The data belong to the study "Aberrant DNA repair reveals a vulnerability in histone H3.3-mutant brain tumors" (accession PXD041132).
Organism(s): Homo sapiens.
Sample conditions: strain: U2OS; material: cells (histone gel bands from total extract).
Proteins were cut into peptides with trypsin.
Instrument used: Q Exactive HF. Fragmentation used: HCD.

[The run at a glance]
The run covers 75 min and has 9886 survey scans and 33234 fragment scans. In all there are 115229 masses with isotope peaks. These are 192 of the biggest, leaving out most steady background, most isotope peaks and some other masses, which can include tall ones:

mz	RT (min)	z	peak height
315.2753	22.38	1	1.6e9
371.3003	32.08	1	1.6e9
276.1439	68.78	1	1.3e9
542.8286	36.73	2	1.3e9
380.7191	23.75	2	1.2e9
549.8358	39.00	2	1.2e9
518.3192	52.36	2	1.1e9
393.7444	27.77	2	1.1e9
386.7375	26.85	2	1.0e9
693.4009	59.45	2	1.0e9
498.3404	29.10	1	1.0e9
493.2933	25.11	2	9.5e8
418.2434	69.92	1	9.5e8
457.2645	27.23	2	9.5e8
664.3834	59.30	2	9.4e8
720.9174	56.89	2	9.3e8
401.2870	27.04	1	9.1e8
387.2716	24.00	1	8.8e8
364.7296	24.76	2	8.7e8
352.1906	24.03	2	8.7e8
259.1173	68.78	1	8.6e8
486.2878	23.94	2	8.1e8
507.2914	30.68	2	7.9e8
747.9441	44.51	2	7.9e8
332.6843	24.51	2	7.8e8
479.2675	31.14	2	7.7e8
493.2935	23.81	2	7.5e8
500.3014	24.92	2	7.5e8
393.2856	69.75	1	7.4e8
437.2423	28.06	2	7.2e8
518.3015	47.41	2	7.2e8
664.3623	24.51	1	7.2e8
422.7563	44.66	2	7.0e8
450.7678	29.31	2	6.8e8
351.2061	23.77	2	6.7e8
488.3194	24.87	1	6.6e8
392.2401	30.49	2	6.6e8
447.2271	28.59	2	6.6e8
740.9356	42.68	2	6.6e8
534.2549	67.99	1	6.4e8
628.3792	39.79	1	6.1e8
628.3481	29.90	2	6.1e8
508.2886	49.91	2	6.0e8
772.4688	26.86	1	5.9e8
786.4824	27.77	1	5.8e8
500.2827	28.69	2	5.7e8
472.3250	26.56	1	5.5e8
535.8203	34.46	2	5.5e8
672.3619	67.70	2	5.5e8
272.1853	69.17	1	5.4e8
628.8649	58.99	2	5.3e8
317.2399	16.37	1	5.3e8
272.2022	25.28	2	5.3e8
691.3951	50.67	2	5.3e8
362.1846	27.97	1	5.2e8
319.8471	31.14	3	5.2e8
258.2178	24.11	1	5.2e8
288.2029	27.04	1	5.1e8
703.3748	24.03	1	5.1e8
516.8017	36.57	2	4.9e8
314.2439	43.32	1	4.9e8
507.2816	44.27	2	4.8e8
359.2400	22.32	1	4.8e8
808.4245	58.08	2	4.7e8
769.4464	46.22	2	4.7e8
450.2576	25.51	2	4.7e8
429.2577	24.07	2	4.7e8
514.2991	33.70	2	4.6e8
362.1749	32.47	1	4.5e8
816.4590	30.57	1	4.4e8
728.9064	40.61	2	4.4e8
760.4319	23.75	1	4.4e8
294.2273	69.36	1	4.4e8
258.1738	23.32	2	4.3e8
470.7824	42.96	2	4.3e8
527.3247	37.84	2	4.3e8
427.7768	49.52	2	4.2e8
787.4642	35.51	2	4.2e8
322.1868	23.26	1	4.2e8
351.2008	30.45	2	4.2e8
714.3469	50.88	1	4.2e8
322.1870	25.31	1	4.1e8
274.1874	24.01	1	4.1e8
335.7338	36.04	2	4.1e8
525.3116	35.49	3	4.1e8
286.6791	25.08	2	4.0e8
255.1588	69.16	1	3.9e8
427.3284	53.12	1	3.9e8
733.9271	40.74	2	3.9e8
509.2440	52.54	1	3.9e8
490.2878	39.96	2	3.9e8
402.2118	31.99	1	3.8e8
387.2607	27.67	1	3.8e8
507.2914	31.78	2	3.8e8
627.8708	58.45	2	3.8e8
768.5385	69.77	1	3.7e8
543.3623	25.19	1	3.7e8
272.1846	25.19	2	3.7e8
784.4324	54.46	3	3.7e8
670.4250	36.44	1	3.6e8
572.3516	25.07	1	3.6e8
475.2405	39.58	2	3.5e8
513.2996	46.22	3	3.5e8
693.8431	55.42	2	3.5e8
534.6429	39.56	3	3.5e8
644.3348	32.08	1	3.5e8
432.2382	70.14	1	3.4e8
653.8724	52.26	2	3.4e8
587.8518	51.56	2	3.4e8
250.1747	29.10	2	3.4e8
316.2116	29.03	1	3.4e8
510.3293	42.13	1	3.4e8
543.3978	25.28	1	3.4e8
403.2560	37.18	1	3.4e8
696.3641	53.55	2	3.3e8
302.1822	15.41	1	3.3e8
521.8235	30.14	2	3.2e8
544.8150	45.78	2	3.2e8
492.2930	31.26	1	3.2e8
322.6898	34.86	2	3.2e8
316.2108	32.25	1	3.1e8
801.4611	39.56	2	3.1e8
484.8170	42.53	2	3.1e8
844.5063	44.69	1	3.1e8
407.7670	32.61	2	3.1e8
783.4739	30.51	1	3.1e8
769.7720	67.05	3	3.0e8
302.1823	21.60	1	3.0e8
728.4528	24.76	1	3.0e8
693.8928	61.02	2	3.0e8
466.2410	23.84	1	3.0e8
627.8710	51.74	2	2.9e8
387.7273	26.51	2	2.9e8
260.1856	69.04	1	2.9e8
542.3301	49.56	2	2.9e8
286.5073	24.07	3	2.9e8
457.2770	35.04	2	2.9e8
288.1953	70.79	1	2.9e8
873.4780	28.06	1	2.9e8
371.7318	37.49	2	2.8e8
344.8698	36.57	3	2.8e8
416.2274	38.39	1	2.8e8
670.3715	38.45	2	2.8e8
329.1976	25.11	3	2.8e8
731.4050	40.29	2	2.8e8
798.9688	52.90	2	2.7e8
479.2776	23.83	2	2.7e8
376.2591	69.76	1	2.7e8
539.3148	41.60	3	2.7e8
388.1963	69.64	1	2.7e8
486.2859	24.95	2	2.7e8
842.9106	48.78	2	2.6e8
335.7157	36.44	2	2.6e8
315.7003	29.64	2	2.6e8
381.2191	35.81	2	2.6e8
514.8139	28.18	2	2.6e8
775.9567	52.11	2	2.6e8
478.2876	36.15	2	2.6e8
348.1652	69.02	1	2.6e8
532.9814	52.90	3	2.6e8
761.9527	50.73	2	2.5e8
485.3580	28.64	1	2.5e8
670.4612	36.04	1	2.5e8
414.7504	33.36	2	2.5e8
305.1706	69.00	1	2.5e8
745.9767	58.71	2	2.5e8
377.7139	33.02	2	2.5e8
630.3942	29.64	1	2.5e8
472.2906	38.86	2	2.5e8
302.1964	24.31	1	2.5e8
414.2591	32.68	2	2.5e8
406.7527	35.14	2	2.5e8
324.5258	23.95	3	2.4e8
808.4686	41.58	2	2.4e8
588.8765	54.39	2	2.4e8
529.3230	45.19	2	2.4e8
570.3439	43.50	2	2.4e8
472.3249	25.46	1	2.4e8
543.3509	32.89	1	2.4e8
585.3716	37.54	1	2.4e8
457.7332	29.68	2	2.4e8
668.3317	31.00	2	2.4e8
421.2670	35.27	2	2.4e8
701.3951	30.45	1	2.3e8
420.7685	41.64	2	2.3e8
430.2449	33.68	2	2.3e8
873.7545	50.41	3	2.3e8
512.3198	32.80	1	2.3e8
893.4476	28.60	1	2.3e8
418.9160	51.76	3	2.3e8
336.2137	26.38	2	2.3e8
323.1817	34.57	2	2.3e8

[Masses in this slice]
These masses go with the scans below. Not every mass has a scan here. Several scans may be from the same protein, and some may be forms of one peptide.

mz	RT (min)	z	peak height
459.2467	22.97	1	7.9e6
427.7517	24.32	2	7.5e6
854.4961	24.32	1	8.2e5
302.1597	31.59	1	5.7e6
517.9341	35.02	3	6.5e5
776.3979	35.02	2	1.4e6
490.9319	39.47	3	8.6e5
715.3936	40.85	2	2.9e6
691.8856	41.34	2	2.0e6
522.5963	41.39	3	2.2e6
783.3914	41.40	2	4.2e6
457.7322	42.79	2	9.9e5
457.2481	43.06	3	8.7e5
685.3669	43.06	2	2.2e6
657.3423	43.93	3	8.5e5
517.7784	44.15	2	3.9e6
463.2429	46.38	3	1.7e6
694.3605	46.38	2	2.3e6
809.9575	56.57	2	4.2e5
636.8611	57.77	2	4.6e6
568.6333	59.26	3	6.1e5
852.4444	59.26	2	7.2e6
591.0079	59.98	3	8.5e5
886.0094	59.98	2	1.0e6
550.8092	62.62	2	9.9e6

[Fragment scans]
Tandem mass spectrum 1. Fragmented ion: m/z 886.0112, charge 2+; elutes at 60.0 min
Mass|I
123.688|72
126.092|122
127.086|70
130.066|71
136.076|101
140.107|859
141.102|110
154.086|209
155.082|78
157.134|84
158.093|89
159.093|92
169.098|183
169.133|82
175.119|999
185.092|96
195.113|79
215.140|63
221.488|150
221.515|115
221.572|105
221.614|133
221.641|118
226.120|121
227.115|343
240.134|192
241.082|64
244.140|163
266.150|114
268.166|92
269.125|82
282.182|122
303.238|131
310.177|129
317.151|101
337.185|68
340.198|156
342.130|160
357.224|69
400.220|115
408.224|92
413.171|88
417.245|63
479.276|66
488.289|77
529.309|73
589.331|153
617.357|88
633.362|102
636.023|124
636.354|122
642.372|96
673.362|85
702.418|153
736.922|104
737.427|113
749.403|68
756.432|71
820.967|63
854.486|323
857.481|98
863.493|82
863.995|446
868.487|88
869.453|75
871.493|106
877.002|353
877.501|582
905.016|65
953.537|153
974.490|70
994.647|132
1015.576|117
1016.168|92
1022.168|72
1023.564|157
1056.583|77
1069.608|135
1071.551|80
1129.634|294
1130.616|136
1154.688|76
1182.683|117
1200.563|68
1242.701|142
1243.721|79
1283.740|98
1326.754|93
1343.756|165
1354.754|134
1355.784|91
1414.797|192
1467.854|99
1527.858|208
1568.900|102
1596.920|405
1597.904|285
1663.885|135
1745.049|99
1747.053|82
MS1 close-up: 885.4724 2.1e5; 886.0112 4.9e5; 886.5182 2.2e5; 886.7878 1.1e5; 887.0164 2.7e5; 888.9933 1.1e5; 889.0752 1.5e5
Sequence: SRLATLNEK[Propionyl]LTALER
ID confidence: fairly confident, 90%
Alternative assignments: -
From: Protein BRICK1 (BRK1, Q8WUW1)
Peak annotations: 175.12 (y_1 +R), 417.25 (y_3 +LE), 488.29 (y_4 +A), 589.33 (y_5 +T), 702.42 (y_6 +L), 1015.58 (y_8 +EK[Propionyl]), 1129.63 (y_9 +N), 1242.70 (y_10 +L), 1343.76 (y_11 +T), 1414.80 (y_12 +A), 1527.86 (y_13 +L), 244.14 (b_2 +SR), 357.22 (b_3 +L), 529.31 (b_5 +AT), 756.43 (b_7 +LN), 1069.61 (b_9 +EK[Propionyl]), 1182.68 (b_10 +L), 1283.74 (b_11 +T), 642.37 (b_11++), 1354.75 (b_12 +A), 1467.85 (b_13 +L), 1596.92 (b_14 +E), 158.09 (y_1-NH3), 400.22 (y_3-NH3), 227.12 (b_2-NH3), 340.20 (b_3-NH3), 633.36 (b_11-H2O++), 1154.69 (a_10), 1568.90 (a_14), 877.00 (precursor-H2O++), 877.50 (precursor-NH3++)

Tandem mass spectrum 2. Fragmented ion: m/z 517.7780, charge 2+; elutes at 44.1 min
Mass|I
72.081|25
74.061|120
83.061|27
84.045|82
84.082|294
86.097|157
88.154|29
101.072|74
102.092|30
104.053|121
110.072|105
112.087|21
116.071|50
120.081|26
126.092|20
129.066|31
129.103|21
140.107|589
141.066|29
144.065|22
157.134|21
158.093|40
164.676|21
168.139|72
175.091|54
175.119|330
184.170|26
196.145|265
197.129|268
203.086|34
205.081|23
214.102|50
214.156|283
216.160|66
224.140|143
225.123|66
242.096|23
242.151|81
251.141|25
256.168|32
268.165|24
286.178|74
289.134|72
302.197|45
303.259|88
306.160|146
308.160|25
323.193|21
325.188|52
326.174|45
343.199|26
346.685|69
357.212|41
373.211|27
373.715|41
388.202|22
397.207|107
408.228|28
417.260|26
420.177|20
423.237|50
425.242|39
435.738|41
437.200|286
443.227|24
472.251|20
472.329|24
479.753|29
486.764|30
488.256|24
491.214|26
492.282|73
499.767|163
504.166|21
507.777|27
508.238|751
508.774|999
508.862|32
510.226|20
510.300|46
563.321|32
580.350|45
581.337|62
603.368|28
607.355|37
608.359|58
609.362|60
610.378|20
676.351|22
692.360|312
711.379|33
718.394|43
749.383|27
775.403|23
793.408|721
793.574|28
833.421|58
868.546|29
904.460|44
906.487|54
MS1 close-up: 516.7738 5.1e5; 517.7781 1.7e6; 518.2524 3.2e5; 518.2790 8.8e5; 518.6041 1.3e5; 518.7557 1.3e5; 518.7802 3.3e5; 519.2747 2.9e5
Sequence: QLTK[Propionyl]AMMR
ID confidence: fairly confident, 90%
Alternative assignments: -
From: Enoyl-CoA delta isomerase 1, mitochondrial (ECI1, P42126)
Peak annotations: 175.12 (y_1 +R), 306.16 (y_2 +M), 437.20 (y_3 +M), 508.24 (y_4 +A), 692.36 (y_5 +K[Propionyl]), 346.69 (y_5++), 793.41 (y_6 +T), 397.21 (y_6++), 906.49 (y_7 +L), 242.15 (b_2 +QL), 343.20 (b_3 +T), 158.09 (y_1-NH3), 289.13 (y_2-NH3), 420.18 (y_3-NH3), 491.21 (y_4-NH3), 775.40 (y_6-H2O), 388.20 (y_6-H2O++), 224.14 (b_2-H2O), 225.12 (b_2-NH3), 325.19 (b_3-H2O), 326.17 (b_3-NH3), 580.35 (b_5-H2O), 581.34 (b_5-NH3), 101.07 (a_1), 214.16 (a_2), 508.77 (precursor-H2O++), 175.09 (internal-AM-CO), 203.09 (internal-AM), 256.17 (internal-K[Propionyl]A), 268.17 (internal-TK[Propionyl]-H2O), 286.18 (internal-TK[Propionyl]), 357.21 (internal-TK[Propionyl]A), 488.26 (internal-TK[Propionyl]AM), 74.06 (immonium T), 84.05 (immonium Q-NH3), 86.10 (immonium L/I), 104.05 (immonium M), 112.09 (immonium R-NH3)

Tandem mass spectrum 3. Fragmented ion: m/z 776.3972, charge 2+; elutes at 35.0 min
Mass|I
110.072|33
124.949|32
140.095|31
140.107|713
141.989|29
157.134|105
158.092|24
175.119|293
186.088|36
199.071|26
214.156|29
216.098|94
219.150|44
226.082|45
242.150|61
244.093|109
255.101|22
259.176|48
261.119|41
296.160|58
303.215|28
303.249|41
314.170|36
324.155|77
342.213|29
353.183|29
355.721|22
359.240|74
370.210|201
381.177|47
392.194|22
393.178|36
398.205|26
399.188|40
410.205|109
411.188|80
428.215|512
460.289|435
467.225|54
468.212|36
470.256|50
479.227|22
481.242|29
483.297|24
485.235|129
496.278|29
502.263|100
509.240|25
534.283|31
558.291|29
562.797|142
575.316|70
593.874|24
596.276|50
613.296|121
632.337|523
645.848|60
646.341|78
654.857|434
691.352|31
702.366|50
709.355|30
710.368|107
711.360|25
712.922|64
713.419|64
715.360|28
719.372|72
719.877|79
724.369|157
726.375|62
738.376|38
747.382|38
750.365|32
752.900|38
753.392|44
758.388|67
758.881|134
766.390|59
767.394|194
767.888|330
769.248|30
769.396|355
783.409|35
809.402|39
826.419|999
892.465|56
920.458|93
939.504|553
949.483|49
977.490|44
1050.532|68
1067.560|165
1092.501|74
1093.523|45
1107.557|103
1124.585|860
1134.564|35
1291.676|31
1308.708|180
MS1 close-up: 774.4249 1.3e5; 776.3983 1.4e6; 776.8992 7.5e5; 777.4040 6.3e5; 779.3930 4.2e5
Sequence: NEK[Propionyl]GQLGHGDTK[Propionyl]R
ID confidence: fairly confident, 90%
Alternative assignments: -
From: Protein RCC2 (RCC2, Q9P258)
Peak annotations: 175.12 (y_1 +R), 359.24 (y_2 +K[Propionyl]), 460.29 (y_3 +T), 575.32 (y_4 +D), 632.34 (y_5 +G), 769.40 (y_6 +H), 826.42 (y_7 +G), 939.50 (y_8 +L), 470.26 (y_8++), 1067.56 (y_9 +Q), 534.28 (y_9++), 1124.59 (y_10 +G), 562.80 (y_10++), 1308.71 (y_11 +K[Propionyl]), 654.86 (y_11++), 719.37 (y_12++ +E), 244.09 (b_2 +NE), 428.22 (b_3 +K[Propionyl]), 485.24 (b_4 +G), 613.30 (b_5 +Q), 726.38 (b_6 +L), 783.41 (b_7 +G), 920.46 (b_8 +H), 977.49 (b_9 +G), 1092.50 (b_10 +D), 158.09 (y_1-NH3), 342.21 (y_2-NH3), 558.29 (y_4-NH3), 809.40 (y_7-NH3), 1050.53 (y_9-NH3), 1107.56 (y_10-NH3), 1291.68 (y_11-NH3), 645.85 (y_11-H2O++), 646.34 (y_11-NH3++), 710.37 (y_12-H2O++), 226.08 (b_2-H2O), 410.21 (b_3-H2O), 411.19 (b_3-NH3), 467.23 (b_4-H2O), 468.21 (b_4-NH3), 596.28 (b_5-NH3), 709.36 (b_6-NH3), 216.10 (a_2), 892.47 (a_8), 949.48 (a_9), 767.39 (precursor-H2O++), 767.89 (precursor-NH3++), 186.09 (internal-GQ), 214.16 (internal-K[Propionyl]G-CO), 242.15 (internal-K[Propionyl]G), 296.16 (internal-EK[Propionyl]-H2O), 314.17 (internal-EK[Propionyl]), 370.21 (internal-K[Propionyl]GQ), 483.30 (internal-K[Propionyl]GQL), 110.07 (immonium H), 719.88 (y_12++ M+1)

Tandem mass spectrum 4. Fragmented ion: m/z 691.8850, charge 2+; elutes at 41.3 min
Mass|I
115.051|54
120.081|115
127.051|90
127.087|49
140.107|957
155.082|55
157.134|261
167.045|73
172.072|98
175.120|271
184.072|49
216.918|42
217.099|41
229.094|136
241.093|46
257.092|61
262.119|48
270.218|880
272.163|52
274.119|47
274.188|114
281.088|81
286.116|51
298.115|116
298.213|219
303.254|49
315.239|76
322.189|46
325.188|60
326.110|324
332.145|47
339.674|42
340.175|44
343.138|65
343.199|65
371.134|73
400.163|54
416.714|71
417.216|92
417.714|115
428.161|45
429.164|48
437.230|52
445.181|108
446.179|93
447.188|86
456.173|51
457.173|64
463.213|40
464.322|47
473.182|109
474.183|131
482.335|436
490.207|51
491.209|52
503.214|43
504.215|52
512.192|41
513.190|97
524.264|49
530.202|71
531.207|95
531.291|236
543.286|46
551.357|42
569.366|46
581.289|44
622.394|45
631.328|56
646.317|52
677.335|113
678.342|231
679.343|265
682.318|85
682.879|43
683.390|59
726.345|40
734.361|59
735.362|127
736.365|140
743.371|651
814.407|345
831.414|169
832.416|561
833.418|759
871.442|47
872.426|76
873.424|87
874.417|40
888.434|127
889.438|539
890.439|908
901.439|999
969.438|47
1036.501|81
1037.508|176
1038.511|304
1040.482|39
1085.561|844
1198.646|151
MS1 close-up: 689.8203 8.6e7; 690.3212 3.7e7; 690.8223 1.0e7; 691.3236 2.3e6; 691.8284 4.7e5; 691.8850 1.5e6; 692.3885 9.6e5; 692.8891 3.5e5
Sequence: K[Propionyl]LK[Propionyl]SAPDQEVR
ID confidence: fairly confident, 90%
Alternative assignments: -
From: ADP-ribosylation factor-like protein 3 (ARL3, P36405)
Peak annotations: 175.12 (y_1 +R), 274.19 (y_2 +V), 531.29 (y_4 +QE), 646.32 (y_5 +D), 743.37 (y_6 +P), 814.41 (y_7 +A), 901.44 (y_8 +S), 1085.56 (y_9 +K[Propionyl]), 543.29 (y_9++), 1198.65 (y_10 +L), 298.21 (b_2 +K[Propionyl]L), 482.34 (b_3 +K[Propionyl]), 569.37 (b_4 +S), 726.35 (y_6-NH3), 464.32 (b_3-H2O), 551.36 (b_4-H2O), 622.39 (b_5-H2O), 157.13 (a_1), 270.22 (a_2), 682.88 (precursor-H2O++), 325.19 (internal-K[Propionyl]SA-H2O), 343.20 (internal-K[Propionyl]SA)

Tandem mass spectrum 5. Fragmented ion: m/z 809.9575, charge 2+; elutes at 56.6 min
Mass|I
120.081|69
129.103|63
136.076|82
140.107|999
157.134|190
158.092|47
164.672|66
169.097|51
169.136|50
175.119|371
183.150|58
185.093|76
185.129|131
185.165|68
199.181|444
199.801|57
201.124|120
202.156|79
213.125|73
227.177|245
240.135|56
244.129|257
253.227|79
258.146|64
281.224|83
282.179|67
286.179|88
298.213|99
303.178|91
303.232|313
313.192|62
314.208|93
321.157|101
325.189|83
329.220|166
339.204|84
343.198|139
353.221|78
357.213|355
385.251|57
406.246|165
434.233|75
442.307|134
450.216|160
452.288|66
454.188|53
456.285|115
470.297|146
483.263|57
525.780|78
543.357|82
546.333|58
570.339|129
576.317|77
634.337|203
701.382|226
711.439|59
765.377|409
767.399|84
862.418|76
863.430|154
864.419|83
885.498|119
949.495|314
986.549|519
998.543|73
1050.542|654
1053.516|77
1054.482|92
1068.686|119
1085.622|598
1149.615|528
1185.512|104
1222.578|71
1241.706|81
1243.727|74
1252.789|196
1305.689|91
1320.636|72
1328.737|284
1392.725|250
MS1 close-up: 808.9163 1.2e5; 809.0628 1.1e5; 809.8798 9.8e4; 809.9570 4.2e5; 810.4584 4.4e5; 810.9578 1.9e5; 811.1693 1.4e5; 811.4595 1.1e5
Sequence: ILSGVVTK[Propionyl]MK[Propionyl]M[Oxidation]QR
ID confidence: fairly confident, 90%
Alternative assignments: -
From: Small ribosomal subunit protein uS17 (RPS11, P62280)
Peak annotations: 175.12 (y_1 +R), 303.18 (y_2 +Q), 450.22 (y_3 +M[Oxidation]), 634.34 (y_4 +K[Propionyl]), 765.38 (y_5 +M), 949.50 (y_6 +K[Propionyl]), 1050.54 (y_7 +T), 525.78 (y_7++), 1149.62 (y_8 +V), 1305.69 (y_10 +GV), 1392.73 (y_11 +S), 227.18 (b_2 +IL), 314.21 (b_3 +S), 470.30 (b_5 +GV), 158.09 (y_1-NH3), 570.34 (y_4-CH4SO), 701.38 (y_5-CH4SO), 885.50 (y_6-CH4SO), 986.55 (y_7-CH4SO), 1085.62 (y_8-CH4SO), 1241.71 (y_10-CH4SO), 1328.74 (y_11-CH4SO), 353.22 (b_4-H2O), 452.29 (b_5-H2O), 199.18 (a_2), 240.14 (internal-LSG-H2O), 244.13 (internal-SGV), 258.15 (internal-LSG), 343.20 (internal-SGVV), 357.21 (internal-LSGV)

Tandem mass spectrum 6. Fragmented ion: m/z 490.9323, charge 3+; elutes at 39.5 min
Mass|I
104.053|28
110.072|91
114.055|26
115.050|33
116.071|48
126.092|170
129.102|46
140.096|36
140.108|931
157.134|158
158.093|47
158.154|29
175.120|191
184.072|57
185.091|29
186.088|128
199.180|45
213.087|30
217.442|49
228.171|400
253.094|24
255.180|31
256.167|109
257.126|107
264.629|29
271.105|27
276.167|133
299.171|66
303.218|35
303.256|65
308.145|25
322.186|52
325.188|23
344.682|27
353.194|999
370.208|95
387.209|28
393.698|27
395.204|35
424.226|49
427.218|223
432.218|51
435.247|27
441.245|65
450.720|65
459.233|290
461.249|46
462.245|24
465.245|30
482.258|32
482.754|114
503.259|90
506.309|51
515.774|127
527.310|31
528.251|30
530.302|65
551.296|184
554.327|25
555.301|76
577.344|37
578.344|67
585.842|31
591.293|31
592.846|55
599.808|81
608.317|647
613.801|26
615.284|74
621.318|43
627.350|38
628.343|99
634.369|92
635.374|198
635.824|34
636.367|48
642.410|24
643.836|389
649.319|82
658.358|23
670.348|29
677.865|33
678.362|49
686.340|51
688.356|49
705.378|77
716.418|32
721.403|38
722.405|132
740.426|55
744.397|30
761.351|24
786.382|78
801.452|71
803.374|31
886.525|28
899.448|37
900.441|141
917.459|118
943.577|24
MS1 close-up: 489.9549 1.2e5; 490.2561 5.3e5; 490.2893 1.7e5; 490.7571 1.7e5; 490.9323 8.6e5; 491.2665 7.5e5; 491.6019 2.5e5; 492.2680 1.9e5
Sequence: K[Propionyl]ANAIPDGPRGYR
ID confidence: fairly confident, 85%
Alternative assignments: -
From: Tyrosine--tRNA ligase, mitochondrial (YARS2, Q9Y2Z4)
Peak annotations: 175.12 (y_1 +R), 395.20 (y_3 +GY), 705.38 (y_6 +GPR), 353.19 (y_6++), 917.46 (y_8 +PD), 459.23 (y_8++), 515.77 (y_9++ +I), 608.32 (y_11++ +NA), 643.84 (y_12++ +A), 256.17 (b_2 +K[Propionyl]A), 370.21 (b_3 +N), 441.25 (b_4 +A), 554.33 (b_5 +I), 158.09 (y_1-NH3), 688.36 (y_6-NH3), 344.68 (y_6-NH3++), 803.37 (y_7-NH3), 899.45 (y_8-H2O), 900.44 (y_8-NH3), 450.72 (y_8-NH3++), 599.81 (y_11-NH3++), 424.23 (b_4-NH3), 157.13 (a_1), 228.17 (a_2), 185.09 (internal-PD-CO), 186.09 (internal-AN), 213.09 (internal-PD), 257.13 (internal-ANA), 299.17 (internal-NAI)

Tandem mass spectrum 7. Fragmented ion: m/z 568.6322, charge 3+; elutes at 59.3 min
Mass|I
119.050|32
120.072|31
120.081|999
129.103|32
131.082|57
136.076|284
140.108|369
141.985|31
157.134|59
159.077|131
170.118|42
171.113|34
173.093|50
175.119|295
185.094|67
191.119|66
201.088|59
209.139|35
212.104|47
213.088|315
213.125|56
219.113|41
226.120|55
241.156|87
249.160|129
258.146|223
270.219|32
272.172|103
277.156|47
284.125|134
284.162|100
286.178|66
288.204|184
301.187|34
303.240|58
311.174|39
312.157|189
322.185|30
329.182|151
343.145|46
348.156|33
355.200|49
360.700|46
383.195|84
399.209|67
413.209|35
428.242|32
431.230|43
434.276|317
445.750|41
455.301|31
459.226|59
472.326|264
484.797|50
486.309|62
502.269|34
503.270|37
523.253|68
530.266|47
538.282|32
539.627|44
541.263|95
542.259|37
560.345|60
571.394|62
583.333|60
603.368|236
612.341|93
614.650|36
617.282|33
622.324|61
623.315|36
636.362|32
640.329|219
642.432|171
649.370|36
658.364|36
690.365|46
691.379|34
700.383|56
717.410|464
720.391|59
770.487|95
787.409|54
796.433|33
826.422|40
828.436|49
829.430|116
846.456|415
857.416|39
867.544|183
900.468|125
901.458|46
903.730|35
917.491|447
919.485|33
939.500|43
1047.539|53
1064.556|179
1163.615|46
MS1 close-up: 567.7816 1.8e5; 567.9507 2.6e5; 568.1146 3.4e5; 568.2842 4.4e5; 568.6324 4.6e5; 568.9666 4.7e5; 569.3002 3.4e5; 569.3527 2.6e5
Sequence: TGVAPDVFAENMK[Propionyl]LR
ID confidence: fairly confident, 90%
Alternative assignments: -
From: Hydroxymethylglutaryl-CoA synthase, cytoplasmic (HMGCS1, Q01581)
Peak annotations: 175.12 (y_1 +R), 288.20 (y_2 +L), 472.33 (y_3 +K[Propionyl]), 603.37 (y_4 +M), 717.41 (y_5 +N), 846.46 (y_6 +E), 917.49 (y_7 +A), 1064.56 (y_8 +F), 1163.62 (y_9 +V), 159.08 (b_2 +TG), 258.15 (b_3 +V), 329.18 (b_4 +A), 541.26 (b_6 +PD), 640.33 (b_7 +V), 787.41 (b_8 +F), 455.30 (y_3-NH3), 700.38 (y_5-NH3), 828.44 (y_6-H2O), 829.43 (y_6-NH3), 900.47 (y_7-NH3), 1047.54 (y_8-NH3), 311.17 (b_4-H2O), 523.25 (b_6-H2O), 622.32 (b_7-H2O), 131.08 (a_2), 301.19 (a_4), 612.34 (a_7), 171.11 (internal-VA), 173.09 (internal-AE-CO), 185.09 (internal-PD-CO), 191.12 (internal-FA-CO), 201.09 (internal-AE), 213.09 (internal-PD), 219.11 (internal-FA), 284.13 (internal-APD), 312.16 (internal-PDV), 348.16 (internal-FAE), 383.20 (internal-VAPD), 459.23 (internal-PDVF), 530.27 (internal-PDVFA), 120.08 (immonium F)

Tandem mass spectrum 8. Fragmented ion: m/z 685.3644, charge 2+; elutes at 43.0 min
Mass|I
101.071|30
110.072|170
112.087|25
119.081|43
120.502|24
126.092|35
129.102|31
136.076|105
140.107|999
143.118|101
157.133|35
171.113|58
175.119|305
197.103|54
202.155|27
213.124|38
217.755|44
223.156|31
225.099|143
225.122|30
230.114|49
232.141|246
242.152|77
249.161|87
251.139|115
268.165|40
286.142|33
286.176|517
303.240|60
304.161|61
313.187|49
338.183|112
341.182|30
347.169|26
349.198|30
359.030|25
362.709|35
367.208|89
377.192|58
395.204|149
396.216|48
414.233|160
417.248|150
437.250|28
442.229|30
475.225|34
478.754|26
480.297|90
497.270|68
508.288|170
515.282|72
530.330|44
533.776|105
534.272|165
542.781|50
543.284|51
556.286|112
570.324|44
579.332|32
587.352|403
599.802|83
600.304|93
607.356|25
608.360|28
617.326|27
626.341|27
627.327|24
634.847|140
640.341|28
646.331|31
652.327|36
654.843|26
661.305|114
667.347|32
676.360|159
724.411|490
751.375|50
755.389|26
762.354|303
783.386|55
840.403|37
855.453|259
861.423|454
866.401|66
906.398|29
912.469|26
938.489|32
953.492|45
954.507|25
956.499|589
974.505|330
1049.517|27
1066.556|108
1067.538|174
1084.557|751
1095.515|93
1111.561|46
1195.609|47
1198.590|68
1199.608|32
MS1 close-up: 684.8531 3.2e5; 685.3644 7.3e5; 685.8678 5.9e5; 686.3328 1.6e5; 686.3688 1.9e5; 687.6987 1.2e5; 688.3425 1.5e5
Sequence: TK[Propionyl]QTMHGILER
ID confidence: fairly confident, 90%
Alternative assignments: -
From: Fructose-2,6-bisphosphatase TIGAR (TIGAR, Q9NQ88)
Peak annotations: 175.12 (y_1 +R), 304.16 (y_2 +E), 417.25 (y_3 +L), 530.33 (y_4 +I), 587.35 (y_5 +G), 724.41 (y_6 +H), 362.71 (y_6++), 855.45 (y_7 +M), 956.50 (y_8 +T), 478.75 (y_8++), 1084.56 (y_9 +Q), 542.78 (y_9++), 634.85 (y_10++ +K[Propionyl]), 286.18 (b_2 +TK[Propionyl]), 414.23 (b_3 +Q), 515.28 (b_4 +T), 646.33 (b_5 +M), 783.39 (b_6 +H), 840.40 (b_7 +G), 953.49 (b_8 +I), 1195.61 (b_10 +LE), 570.32 (y_5-NH3), 938.49 (y_8-H2O), 1067.54 (y_9-NH3), 533.78 (y_9-H2O++), 534.27 (y_9-NH3++), 268.17 (b_2-H2O), 497.27 (b_4-H2O), 755.39 (a_6), 676.36 (precursor-H2O++), 143.12 (internal-GI-CO), 171.11 (internal-GI), 230.11 (internal-QT), 313.19 (internal-K[Propionyl]Q), 101.07 (immonium Q), 110.07 (immonium H), 112.09 (immonium R-NH3), 543.28 (y_9++ M+1)

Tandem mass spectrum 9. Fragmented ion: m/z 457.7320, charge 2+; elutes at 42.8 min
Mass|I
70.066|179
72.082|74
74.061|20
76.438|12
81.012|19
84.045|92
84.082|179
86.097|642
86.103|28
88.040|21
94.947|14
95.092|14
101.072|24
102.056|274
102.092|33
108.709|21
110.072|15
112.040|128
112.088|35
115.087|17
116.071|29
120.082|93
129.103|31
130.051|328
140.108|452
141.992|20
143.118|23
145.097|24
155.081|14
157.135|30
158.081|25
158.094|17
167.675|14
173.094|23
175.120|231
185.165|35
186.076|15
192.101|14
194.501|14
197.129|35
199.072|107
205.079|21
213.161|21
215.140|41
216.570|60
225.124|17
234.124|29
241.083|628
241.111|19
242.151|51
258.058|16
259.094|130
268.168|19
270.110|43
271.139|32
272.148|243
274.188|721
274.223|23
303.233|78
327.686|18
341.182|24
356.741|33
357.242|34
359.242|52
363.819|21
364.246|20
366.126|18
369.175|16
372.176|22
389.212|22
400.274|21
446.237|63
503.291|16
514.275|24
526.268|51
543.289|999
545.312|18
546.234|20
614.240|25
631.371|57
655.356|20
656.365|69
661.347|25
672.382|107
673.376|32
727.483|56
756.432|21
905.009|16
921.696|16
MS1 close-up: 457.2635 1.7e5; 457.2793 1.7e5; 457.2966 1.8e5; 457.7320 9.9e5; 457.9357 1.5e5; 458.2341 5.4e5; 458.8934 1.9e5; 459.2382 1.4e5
Sequence: [Acetyl]-SELPGDVR
ID confidence: confident, 99%
Alternative assignments: -
From: Surfeit locus protein 2 (SURF2, Q15527)
Peak annotations: 175.12 (y_1 +R), 274.19 (y_2 +V), 389.21 (y_3 +D), 446.24 (y_4 +G), 543.29 (y_5 +P), 272.15 (y_5++), 656.37 (y_6 +L), 130.05 (b_1 +[Acetyl]-S), 259.09 (b_2 +E), 372.18 (b_3 +L), 158.09 (y_1-NH3), 526.27 (y_5-NH3), 241.08 (b_2-H2O), 102.06 (a_1), 155.08 (internal-PG), 268.17 (internal-LPG), 270.11 (internal-PGD), 369.18 (internal-PGDV), 70.07 (immonium P), 72.08 (immonium V), 84.05 (immonium E-H2O), 86.10 (immonium L/I), 88.04 (immonium D), 112.09 (immonium R-NH3)

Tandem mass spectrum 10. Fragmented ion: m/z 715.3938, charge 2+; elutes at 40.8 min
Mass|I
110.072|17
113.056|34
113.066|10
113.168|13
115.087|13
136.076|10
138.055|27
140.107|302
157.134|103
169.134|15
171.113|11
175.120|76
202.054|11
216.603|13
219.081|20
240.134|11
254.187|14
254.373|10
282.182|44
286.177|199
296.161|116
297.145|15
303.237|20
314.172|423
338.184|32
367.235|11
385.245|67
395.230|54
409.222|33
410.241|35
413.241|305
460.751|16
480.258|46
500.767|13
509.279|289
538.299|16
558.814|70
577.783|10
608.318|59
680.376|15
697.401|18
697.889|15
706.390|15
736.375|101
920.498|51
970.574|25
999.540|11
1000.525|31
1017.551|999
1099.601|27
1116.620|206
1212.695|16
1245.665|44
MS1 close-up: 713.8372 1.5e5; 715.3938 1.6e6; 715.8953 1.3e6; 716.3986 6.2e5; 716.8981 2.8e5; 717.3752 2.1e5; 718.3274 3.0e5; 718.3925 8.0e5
Sequence: K[Propionyl]EVPK[Propionyl]QQAAYR
ID confidence: fairly confident, 85%
Alternative assignments: -
From: Protein RCC2 (RCC2, Q9P258)
Peak annotations: 175.12 (y_1 +R), 338.18 (y_2 +Y), 409.22 (y_3 +A), 480.26 (y_4 +A), 608.32 (y_5 +Q), 736.38 (y_6 +Q), 920.50 (y_7 +K[Propionyl]), 460.75 (y_7++), 1017.55 (y_8 +P), 509.28 (y_8++), 1116.62 (y_9 +V), 558.81 (y_9++), 1245.67 (y_10 +E), 314.17 (b_2 +K[Propionyl]E), 413.24 (b_3 +V), 1000.53 (y_8-NH3), 500.77 (y_8-NH3++), 1099.60 (y_9-NH3), 296.16 (b_2-H2O), 297.15 (b_2-NH3), 395.23 (b_3-H2O), 538.30 (b_9-NH3++), 157.13 (a_1), 286.18 (a_2), 385.25 (a_3), 706.39 (precursor-H2O++), 254.19 (internal-PK[Propionyl]-CO), 282.18 (internal-PK[Propionyl]), 410.24 (internal-PK[Propionyl]Q), 680.38 (internal-PK[Propionyl]QQAA), 136.08 (immonium Y)

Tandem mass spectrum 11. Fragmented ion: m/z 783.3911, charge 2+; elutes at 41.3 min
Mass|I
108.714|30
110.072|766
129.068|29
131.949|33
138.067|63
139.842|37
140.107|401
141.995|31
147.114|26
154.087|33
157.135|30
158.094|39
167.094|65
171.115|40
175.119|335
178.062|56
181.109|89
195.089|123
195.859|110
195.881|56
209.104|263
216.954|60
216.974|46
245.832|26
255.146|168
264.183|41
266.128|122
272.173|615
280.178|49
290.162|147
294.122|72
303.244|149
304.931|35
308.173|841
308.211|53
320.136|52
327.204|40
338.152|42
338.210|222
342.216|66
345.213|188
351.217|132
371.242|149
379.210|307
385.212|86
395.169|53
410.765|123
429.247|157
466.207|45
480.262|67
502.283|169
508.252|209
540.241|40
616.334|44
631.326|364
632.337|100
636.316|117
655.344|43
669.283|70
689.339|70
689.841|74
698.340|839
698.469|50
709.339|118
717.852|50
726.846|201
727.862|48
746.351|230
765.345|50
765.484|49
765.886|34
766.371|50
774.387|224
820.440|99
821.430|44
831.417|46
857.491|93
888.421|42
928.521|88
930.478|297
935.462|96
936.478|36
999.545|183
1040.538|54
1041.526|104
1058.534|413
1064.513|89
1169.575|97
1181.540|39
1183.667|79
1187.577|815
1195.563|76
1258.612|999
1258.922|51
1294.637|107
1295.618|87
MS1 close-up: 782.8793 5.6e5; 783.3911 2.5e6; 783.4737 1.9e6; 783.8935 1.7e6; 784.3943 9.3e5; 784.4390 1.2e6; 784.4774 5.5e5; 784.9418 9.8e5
Sequence: LGHAEQK[Propionyl]DEMVPR
ID confidence: fairly confident, 90%
Alternative assignments: -
From: Protein RCC2 (RCC2, Q9P258)
Peak annotations: 175.12 (y_1 +R), 272.17 (y_2 +P), 371.24 (y_3 +V), 502.28 (y_4 +M), 631.33 (y_5 +E), 746.35 (y_6 +D), 930.48 (y_7 +K[Propionyl]), 1058.53 (y_8 +Q), 1187.58 (y_9 +E), 1258.61 (y_10 +A), 698.34 (y_11++ +H), 726.85 (y_12++ +G), 171.12 (b_2 +LG), 308.17 (b_3 +H), 379.21 (b_4 +A), 508.25 (b_5 +E), 636.32 (b_6 +Q), 820.44 (b_7 +K[Propionyl]), 935.46 (b_8 +D), 1064.51 (b_9 +E), 158.09 (y_1-NH3), 255.15 (y_2-NH3), 1169.58 (y_9-H2O), 689.34 (y_11-H2O++), 717.85 (y_12-H2O++), 290.16 (b_3-H2O), 280.18 (a_3), 351.22 (a_4), 480.26 (a_5), 774.39 (precursor-H2O++), 167.09 (internal-GH-CO), 181.11 (internal-HA-CO), 195.09 (internal-GH), 209.10 (internal-HA), 266.13 (internal-GHA), 395.17 (internal-GHAE), 466.21 (internal-HAEQ), 110.07 (immonium H), 689.84 (y_11-H2O++ M+1)

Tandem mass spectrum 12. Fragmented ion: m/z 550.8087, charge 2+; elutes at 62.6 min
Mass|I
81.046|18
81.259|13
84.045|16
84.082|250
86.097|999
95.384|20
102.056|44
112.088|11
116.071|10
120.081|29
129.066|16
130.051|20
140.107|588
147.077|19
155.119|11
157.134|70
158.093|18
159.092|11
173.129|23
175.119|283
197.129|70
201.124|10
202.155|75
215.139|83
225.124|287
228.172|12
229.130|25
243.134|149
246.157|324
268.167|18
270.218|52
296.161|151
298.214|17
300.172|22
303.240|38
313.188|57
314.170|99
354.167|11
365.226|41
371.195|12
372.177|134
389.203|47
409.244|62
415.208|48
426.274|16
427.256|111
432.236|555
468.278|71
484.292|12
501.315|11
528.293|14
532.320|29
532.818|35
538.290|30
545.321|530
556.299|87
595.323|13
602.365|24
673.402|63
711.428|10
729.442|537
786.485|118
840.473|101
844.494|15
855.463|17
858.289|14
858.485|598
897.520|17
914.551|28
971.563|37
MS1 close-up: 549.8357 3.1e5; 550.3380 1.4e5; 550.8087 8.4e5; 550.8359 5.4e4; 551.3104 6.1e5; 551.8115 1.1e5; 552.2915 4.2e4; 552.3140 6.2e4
Sequence: ELEVK[Propionyl]RDR
ID confidence: tentative, 40%
Alternative assignments: ELEK[Propionyl]VRDR - doubtful, 15%
The order of two neighbouring residues is in doubt.
From: Kynurenine--oxoglutarate transaminase 3 (KYAT3, Q6YP21), if the peptide is right
Peak annotations for the first candidate: 175.12 (y_1 +R), 729.44 (y_5), 365.23 (y_5++), 858.49 (y_6 +E), 971.56 (y_7 +L), 243.13 (b_2 +EL), 372.18 (b_3 +E), 158.09 (y_1-NH3), 711.43 (y_5-H2O), 840.47 (y_6-H2O), 225.12 (b_2-H2O), 354.17 (b_3-H2O), 102.06 (a_1), 215.14 (a_2), 84.05 (immonium E-H2O), 86.10 (immonium L/I), 112.09 (immonium R-NH3)

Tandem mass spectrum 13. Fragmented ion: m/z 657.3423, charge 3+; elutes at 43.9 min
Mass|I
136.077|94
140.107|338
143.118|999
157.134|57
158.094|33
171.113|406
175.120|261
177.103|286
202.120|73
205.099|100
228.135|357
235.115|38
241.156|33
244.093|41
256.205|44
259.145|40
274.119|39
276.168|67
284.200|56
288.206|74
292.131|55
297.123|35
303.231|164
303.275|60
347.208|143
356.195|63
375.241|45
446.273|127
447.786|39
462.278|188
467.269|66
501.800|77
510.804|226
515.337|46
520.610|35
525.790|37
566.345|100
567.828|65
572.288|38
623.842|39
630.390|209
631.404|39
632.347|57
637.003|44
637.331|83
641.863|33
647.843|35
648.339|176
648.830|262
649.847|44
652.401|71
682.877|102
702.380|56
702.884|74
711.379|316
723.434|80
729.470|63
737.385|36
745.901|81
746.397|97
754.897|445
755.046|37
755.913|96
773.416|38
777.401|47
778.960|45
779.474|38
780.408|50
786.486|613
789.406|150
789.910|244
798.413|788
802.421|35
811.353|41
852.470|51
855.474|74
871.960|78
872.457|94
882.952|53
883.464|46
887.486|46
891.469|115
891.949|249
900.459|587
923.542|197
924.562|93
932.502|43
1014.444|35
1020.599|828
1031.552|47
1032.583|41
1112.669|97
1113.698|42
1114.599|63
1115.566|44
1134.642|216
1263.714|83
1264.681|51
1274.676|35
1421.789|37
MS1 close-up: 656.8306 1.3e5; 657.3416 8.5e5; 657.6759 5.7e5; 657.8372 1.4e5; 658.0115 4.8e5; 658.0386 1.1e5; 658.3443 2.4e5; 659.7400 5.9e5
Sequence: AVGFSSGTENPHGVK[Propionyl]AVTR
ID confidence: fairly confident, 90%
Alternative assignments: -
From: Prolyl 3-hydroxylase 1 (P3H1, Q32P28)
Peak annotations: 175.12 (y_1 +R), 276.17 (y_2 +T), 375.24 (y_3 +V), 446.27 (y_4 +A), 630.39 (y_5 +K[Propionyl]), 729.47 (y_6 +V), 786.49 (y_7 +G), 923.54 (y_8 +H), 462.28 (y_8++), 1020.60 (y_9 +P), 510.80 (y_9++), 1134.64 (y_10 +N), 567.83 (y_10++), 632.35 (y_11++ +E), 682.88 (y_12++ +T), 711.38 (y_13++ +G), 754.90 (y_14++ +S), 798.41 (y_15++ +S), 900.46 (y_17++ +GF), 171.11 (b_2 +AV), 228.14 (b_3 +G), 158.09 (y_1-NH3), 259.15 (y_2-NH3), 501.80 (y_9-H2O++), 702.38 (y_13-H2O++), 745.90 (y_14-H2O++), 789.41 (y_15-H2O++), 789.91 (y_15-NH3++), 891.95 (y_17-NH3++), 143.12 (a_2), 177.10 (internal-GF-CO), 205.10 (internal-GF), 244.09 (internal-EN), 256.21 (internal-VK[Propionyl]-CO), 274.12 (internal-GFS-H2O), 284.20 (internal-VK[Propionyl]), 292.13 (internal-GFS), 702.88 (y_13-H2O++ M+1), 746.40 (y_14-H2O++ M+1)

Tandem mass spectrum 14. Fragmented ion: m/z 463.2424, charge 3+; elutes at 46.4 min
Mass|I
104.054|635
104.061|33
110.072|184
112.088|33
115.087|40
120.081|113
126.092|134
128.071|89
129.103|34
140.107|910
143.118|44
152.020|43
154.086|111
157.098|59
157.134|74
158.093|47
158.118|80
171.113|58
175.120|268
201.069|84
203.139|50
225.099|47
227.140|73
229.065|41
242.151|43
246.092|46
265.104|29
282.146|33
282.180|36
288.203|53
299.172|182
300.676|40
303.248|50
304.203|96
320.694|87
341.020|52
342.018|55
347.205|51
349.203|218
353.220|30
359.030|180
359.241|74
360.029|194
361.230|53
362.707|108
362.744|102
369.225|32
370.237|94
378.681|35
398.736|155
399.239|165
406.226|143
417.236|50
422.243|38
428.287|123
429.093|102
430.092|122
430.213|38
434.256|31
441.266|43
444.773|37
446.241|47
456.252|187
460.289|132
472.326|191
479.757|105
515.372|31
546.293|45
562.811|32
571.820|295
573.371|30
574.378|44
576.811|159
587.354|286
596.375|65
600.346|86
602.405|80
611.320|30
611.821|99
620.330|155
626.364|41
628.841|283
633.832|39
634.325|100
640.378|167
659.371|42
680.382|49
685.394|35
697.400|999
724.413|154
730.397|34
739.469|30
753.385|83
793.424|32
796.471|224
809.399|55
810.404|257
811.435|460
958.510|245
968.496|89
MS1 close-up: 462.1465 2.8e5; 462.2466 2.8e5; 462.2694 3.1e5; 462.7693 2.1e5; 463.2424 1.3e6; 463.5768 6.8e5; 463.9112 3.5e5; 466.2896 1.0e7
Sequence: MNK[Propionyl]FSHDLK[Propionyl]R
ID confidence: fairly confident, 90%
Alternative assignments: -
From: DNA replication licensing factor MCM2 (MCM2, P49736)
Peak annotations: 175.12 (y_1 +R), 359.24 (y_2 +K[Propionyl]), 472.33 (y_3 +L), 587.35 (y_4 +D), 724.41 (y_5 +H), 362.71 (y_5++), 811.44 (y_6 +S), 406.23 (y_6++), 958.51 (y_7 +F), 479.76 (y_7++), 571.82 (y_8++ +K[Propionyl]), 628.84 (y_9++ +N), 246.09 (b_2 +MN), 430.21 (b_3 +K[Propionyl]), 158.09 (y_1-NH3), 793.42 (y_6-H2O), 562.81 (y_8-H2O++), 620.33 (y_9-NH3++), 229.07 (b_2-NH3), 446.24 (internal-NK[Propionyl]F), 104.05 (immonium M), 110.07 (immonium H), 112.09 (immonium R-NH3), 120.08 (immonium F)

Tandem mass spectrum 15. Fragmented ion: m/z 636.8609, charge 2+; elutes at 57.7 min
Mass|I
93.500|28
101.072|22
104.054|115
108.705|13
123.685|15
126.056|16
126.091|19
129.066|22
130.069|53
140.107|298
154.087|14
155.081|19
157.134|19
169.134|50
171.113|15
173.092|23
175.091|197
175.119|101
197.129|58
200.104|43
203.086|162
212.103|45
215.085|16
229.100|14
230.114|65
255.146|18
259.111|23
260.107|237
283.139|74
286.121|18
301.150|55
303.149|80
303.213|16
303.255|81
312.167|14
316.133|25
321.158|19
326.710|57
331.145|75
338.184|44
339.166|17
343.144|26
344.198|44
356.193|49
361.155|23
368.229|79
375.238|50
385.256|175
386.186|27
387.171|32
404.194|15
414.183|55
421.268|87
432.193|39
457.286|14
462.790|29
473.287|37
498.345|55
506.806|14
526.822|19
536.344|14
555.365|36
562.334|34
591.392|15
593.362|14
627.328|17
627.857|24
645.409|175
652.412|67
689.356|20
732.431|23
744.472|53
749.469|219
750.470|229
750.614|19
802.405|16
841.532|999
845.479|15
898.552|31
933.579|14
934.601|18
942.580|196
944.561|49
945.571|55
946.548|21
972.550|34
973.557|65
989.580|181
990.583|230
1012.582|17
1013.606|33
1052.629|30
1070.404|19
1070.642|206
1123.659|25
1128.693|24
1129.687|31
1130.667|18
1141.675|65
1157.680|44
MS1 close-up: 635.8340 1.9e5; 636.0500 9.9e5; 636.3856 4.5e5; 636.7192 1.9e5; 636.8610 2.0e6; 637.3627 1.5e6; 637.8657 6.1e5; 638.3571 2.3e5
Sequence: MAGATPVFIPLR
ID confidence: confident, 99%
Alternative assignments: -
From: Kynurenine--oxoglutarate transaminase 3 (KYAT3, Q6YP21)
Peak annotations: 175.12 (y_1 +R), 385.26 (y_3 +PL), 498.35 (y_4 +I), 645.41 (y_5 +F), 744.47 (y_6 +V), 841.53 (y_7 +P), 421.27 (y_7++), 942.58 (y_8 +T), 1070.64 (y_10 +GA), 1141.68 (y_11 +A), 203.09 (b_2 +MA), 260.11 (b_3 +G), 331.15 (b_4 +A), 432.19 (b_5 +T), 368.23 (y_3-NH3), 462.79 (y_8-H2O++), 1052.63 (y_10-H2O), 526.82 (y_10-H2O++), 1123.66 (y_11-H2O), 562.33 (y_11-H2O++), 414.18 (b_5-H2O), 175.09 (a_2), 303.15 (a_4), 404.19 (a_5), 627.86 (precursor-H2O++), 101.07 (internal-AG-CO), 129.07 (internal-AG), 155.08 (internal-AT-H2O), 169.13 (internal-PV-CO), 173.09 (internal-AT), 197.13 (internal-PV), 200.10 (internal-AGA), 212.10 (internal-GAT-H2O), 230.11 (internal-GAT), 301.15 (internal-AGAT), 344.20 (internal-PVF), 104.05 (immonium M)

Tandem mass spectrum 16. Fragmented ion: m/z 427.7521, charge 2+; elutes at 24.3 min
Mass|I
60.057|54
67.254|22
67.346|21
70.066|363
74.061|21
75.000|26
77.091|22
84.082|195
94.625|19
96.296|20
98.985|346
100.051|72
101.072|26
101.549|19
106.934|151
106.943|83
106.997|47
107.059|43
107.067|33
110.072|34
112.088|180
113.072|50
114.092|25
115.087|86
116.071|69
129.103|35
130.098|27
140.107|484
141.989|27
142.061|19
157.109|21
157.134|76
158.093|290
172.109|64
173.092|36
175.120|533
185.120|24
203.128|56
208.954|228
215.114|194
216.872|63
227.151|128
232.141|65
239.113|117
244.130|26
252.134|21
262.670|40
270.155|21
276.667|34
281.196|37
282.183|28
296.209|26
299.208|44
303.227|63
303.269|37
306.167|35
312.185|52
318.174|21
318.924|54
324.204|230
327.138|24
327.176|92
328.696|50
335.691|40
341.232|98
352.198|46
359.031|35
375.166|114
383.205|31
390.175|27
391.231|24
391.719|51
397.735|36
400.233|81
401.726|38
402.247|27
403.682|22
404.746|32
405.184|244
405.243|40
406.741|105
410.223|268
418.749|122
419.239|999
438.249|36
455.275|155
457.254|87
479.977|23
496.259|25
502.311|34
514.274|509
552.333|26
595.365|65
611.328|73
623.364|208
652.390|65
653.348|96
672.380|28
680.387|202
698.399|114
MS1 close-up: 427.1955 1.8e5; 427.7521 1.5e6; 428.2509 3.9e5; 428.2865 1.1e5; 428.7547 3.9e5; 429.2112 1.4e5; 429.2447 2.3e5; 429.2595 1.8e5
Sequence: K[Propionyl]RGGPAGR
ID confidence: fairly confident, 85%
Alternative assignments: [Propionyl]-KRGGPAGR - doubtful, 5%
The peaks do not settle the modification site.
From: Protein RCC2 (RCC2, Q9P258)
Peak annotations for the first candidate: 175.12 (y_1 +R), 232.14 (y_2 +G), 400.23 (y_4 +PA), 457.25 (y_5 +G), 514.27 (y_6 +G), 335.69 (y_7++ +R), 341.23 (b_2 +K[Propionyl]R), 455.28 (b_4 +GG), 552.33 (b_5 +P), 276.67 (b_5++), 623.36 (b_6 +A), 312.19 (b_6++), 680.39 (b_7 +G), 157.11 (y_1-H2O), 158.09 (y_1-NH3), 215.11 (y_2-NH3), 383.21 (y_4-NH3), 653.35 (y_7-NH3), 327.18 (y_7-NH3++), 324.20 (b_2-NH3), 438.25 (b_4-NH3), 157.13 (a_1), 652.39 (a_7), 418.75 (precursor-H2O++), 419.24 (precursor-NH3++), 70.07 (immonium P), 112.09 (immonium R-NH3)

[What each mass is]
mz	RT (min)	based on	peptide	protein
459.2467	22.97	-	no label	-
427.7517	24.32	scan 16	K[Propionyl]RGGPAGR (site uncertain)	RCC2
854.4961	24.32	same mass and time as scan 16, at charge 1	K[Propionyl]RGGPAGR (site uncertain)	RCC2
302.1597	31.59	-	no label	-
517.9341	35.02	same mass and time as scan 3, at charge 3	NEK[Propionyl]GQLGHGDTK[Propionyl]R	RCC2
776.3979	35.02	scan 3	NEK[Propionyl]GQLGHGDTK[Propionyl]R	RCC2
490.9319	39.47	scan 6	K[Propionyl]ANAIPDGPRGYR	YARS2
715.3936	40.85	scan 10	K[Propionyl]EVPK[Propionyl]QQAAYR	RCC2
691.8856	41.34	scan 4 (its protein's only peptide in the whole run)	K[Propionyl]LK[Propionyl]SAPDQEVR	ARL3 (rests on one peptide)
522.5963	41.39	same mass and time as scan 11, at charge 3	LGHAEQK[Propionyl]DEMVPR	RCC2
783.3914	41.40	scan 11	LGHAEQK[Propionyl]DEMVPR	RCC2
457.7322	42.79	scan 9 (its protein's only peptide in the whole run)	[Acetyl]-SELPGDVR	SURF2 (rests on one peptide)
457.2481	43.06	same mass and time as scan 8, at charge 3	TK[Propionyl]QTMHGILER	TIGAR
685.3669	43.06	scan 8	TK[Propionyl]QTMHGILER	TIGAR
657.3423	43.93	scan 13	AVGFSSGTENPHGVK[Propionyl]AVTR	P3H1
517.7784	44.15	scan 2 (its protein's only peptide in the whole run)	QLTK[Propionyl]AMMR	ECI1 (rests on one peptide)
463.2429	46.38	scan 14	MNK[Propionyl]FSHDLK[Propionyl]R	MCM2
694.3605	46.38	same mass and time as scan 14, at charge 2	MNK[Propionyl]FSHDLK[Propionyl]R	MCM2
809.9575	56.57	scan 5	ILSGVVTK[Propionyl]MK[Propionyl]M[Oxidation]QR	RPS11
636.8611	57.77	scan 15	MAGATPVFIPLR	KYAT3
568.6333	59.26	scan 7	TGVAPDVFAENMK[Propionyl]LR	HMGCS1
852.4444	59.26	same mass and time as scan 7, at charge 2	TGVAPDVFAENMK[Propionyl]LR	HMGCS1
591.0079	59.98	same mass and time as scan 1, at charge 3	SRLATLNEK[Propionyl]LTALER	BRK1
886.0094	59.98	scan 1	SRLATLNEK[Propionyl]LTALER	BRK1
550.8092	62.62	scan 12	ELEVK[Propionyl]RDR (only a guess)	KYAT3, if the peptide is right

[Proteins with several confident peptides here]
- Scans 3, 10, 11 and 16: 4 peptides of Protein RCC2 (RCC2, Q9P258). These scans cover residues 27-34, 120-130, 177-189 and 362-374 of its 522 residues.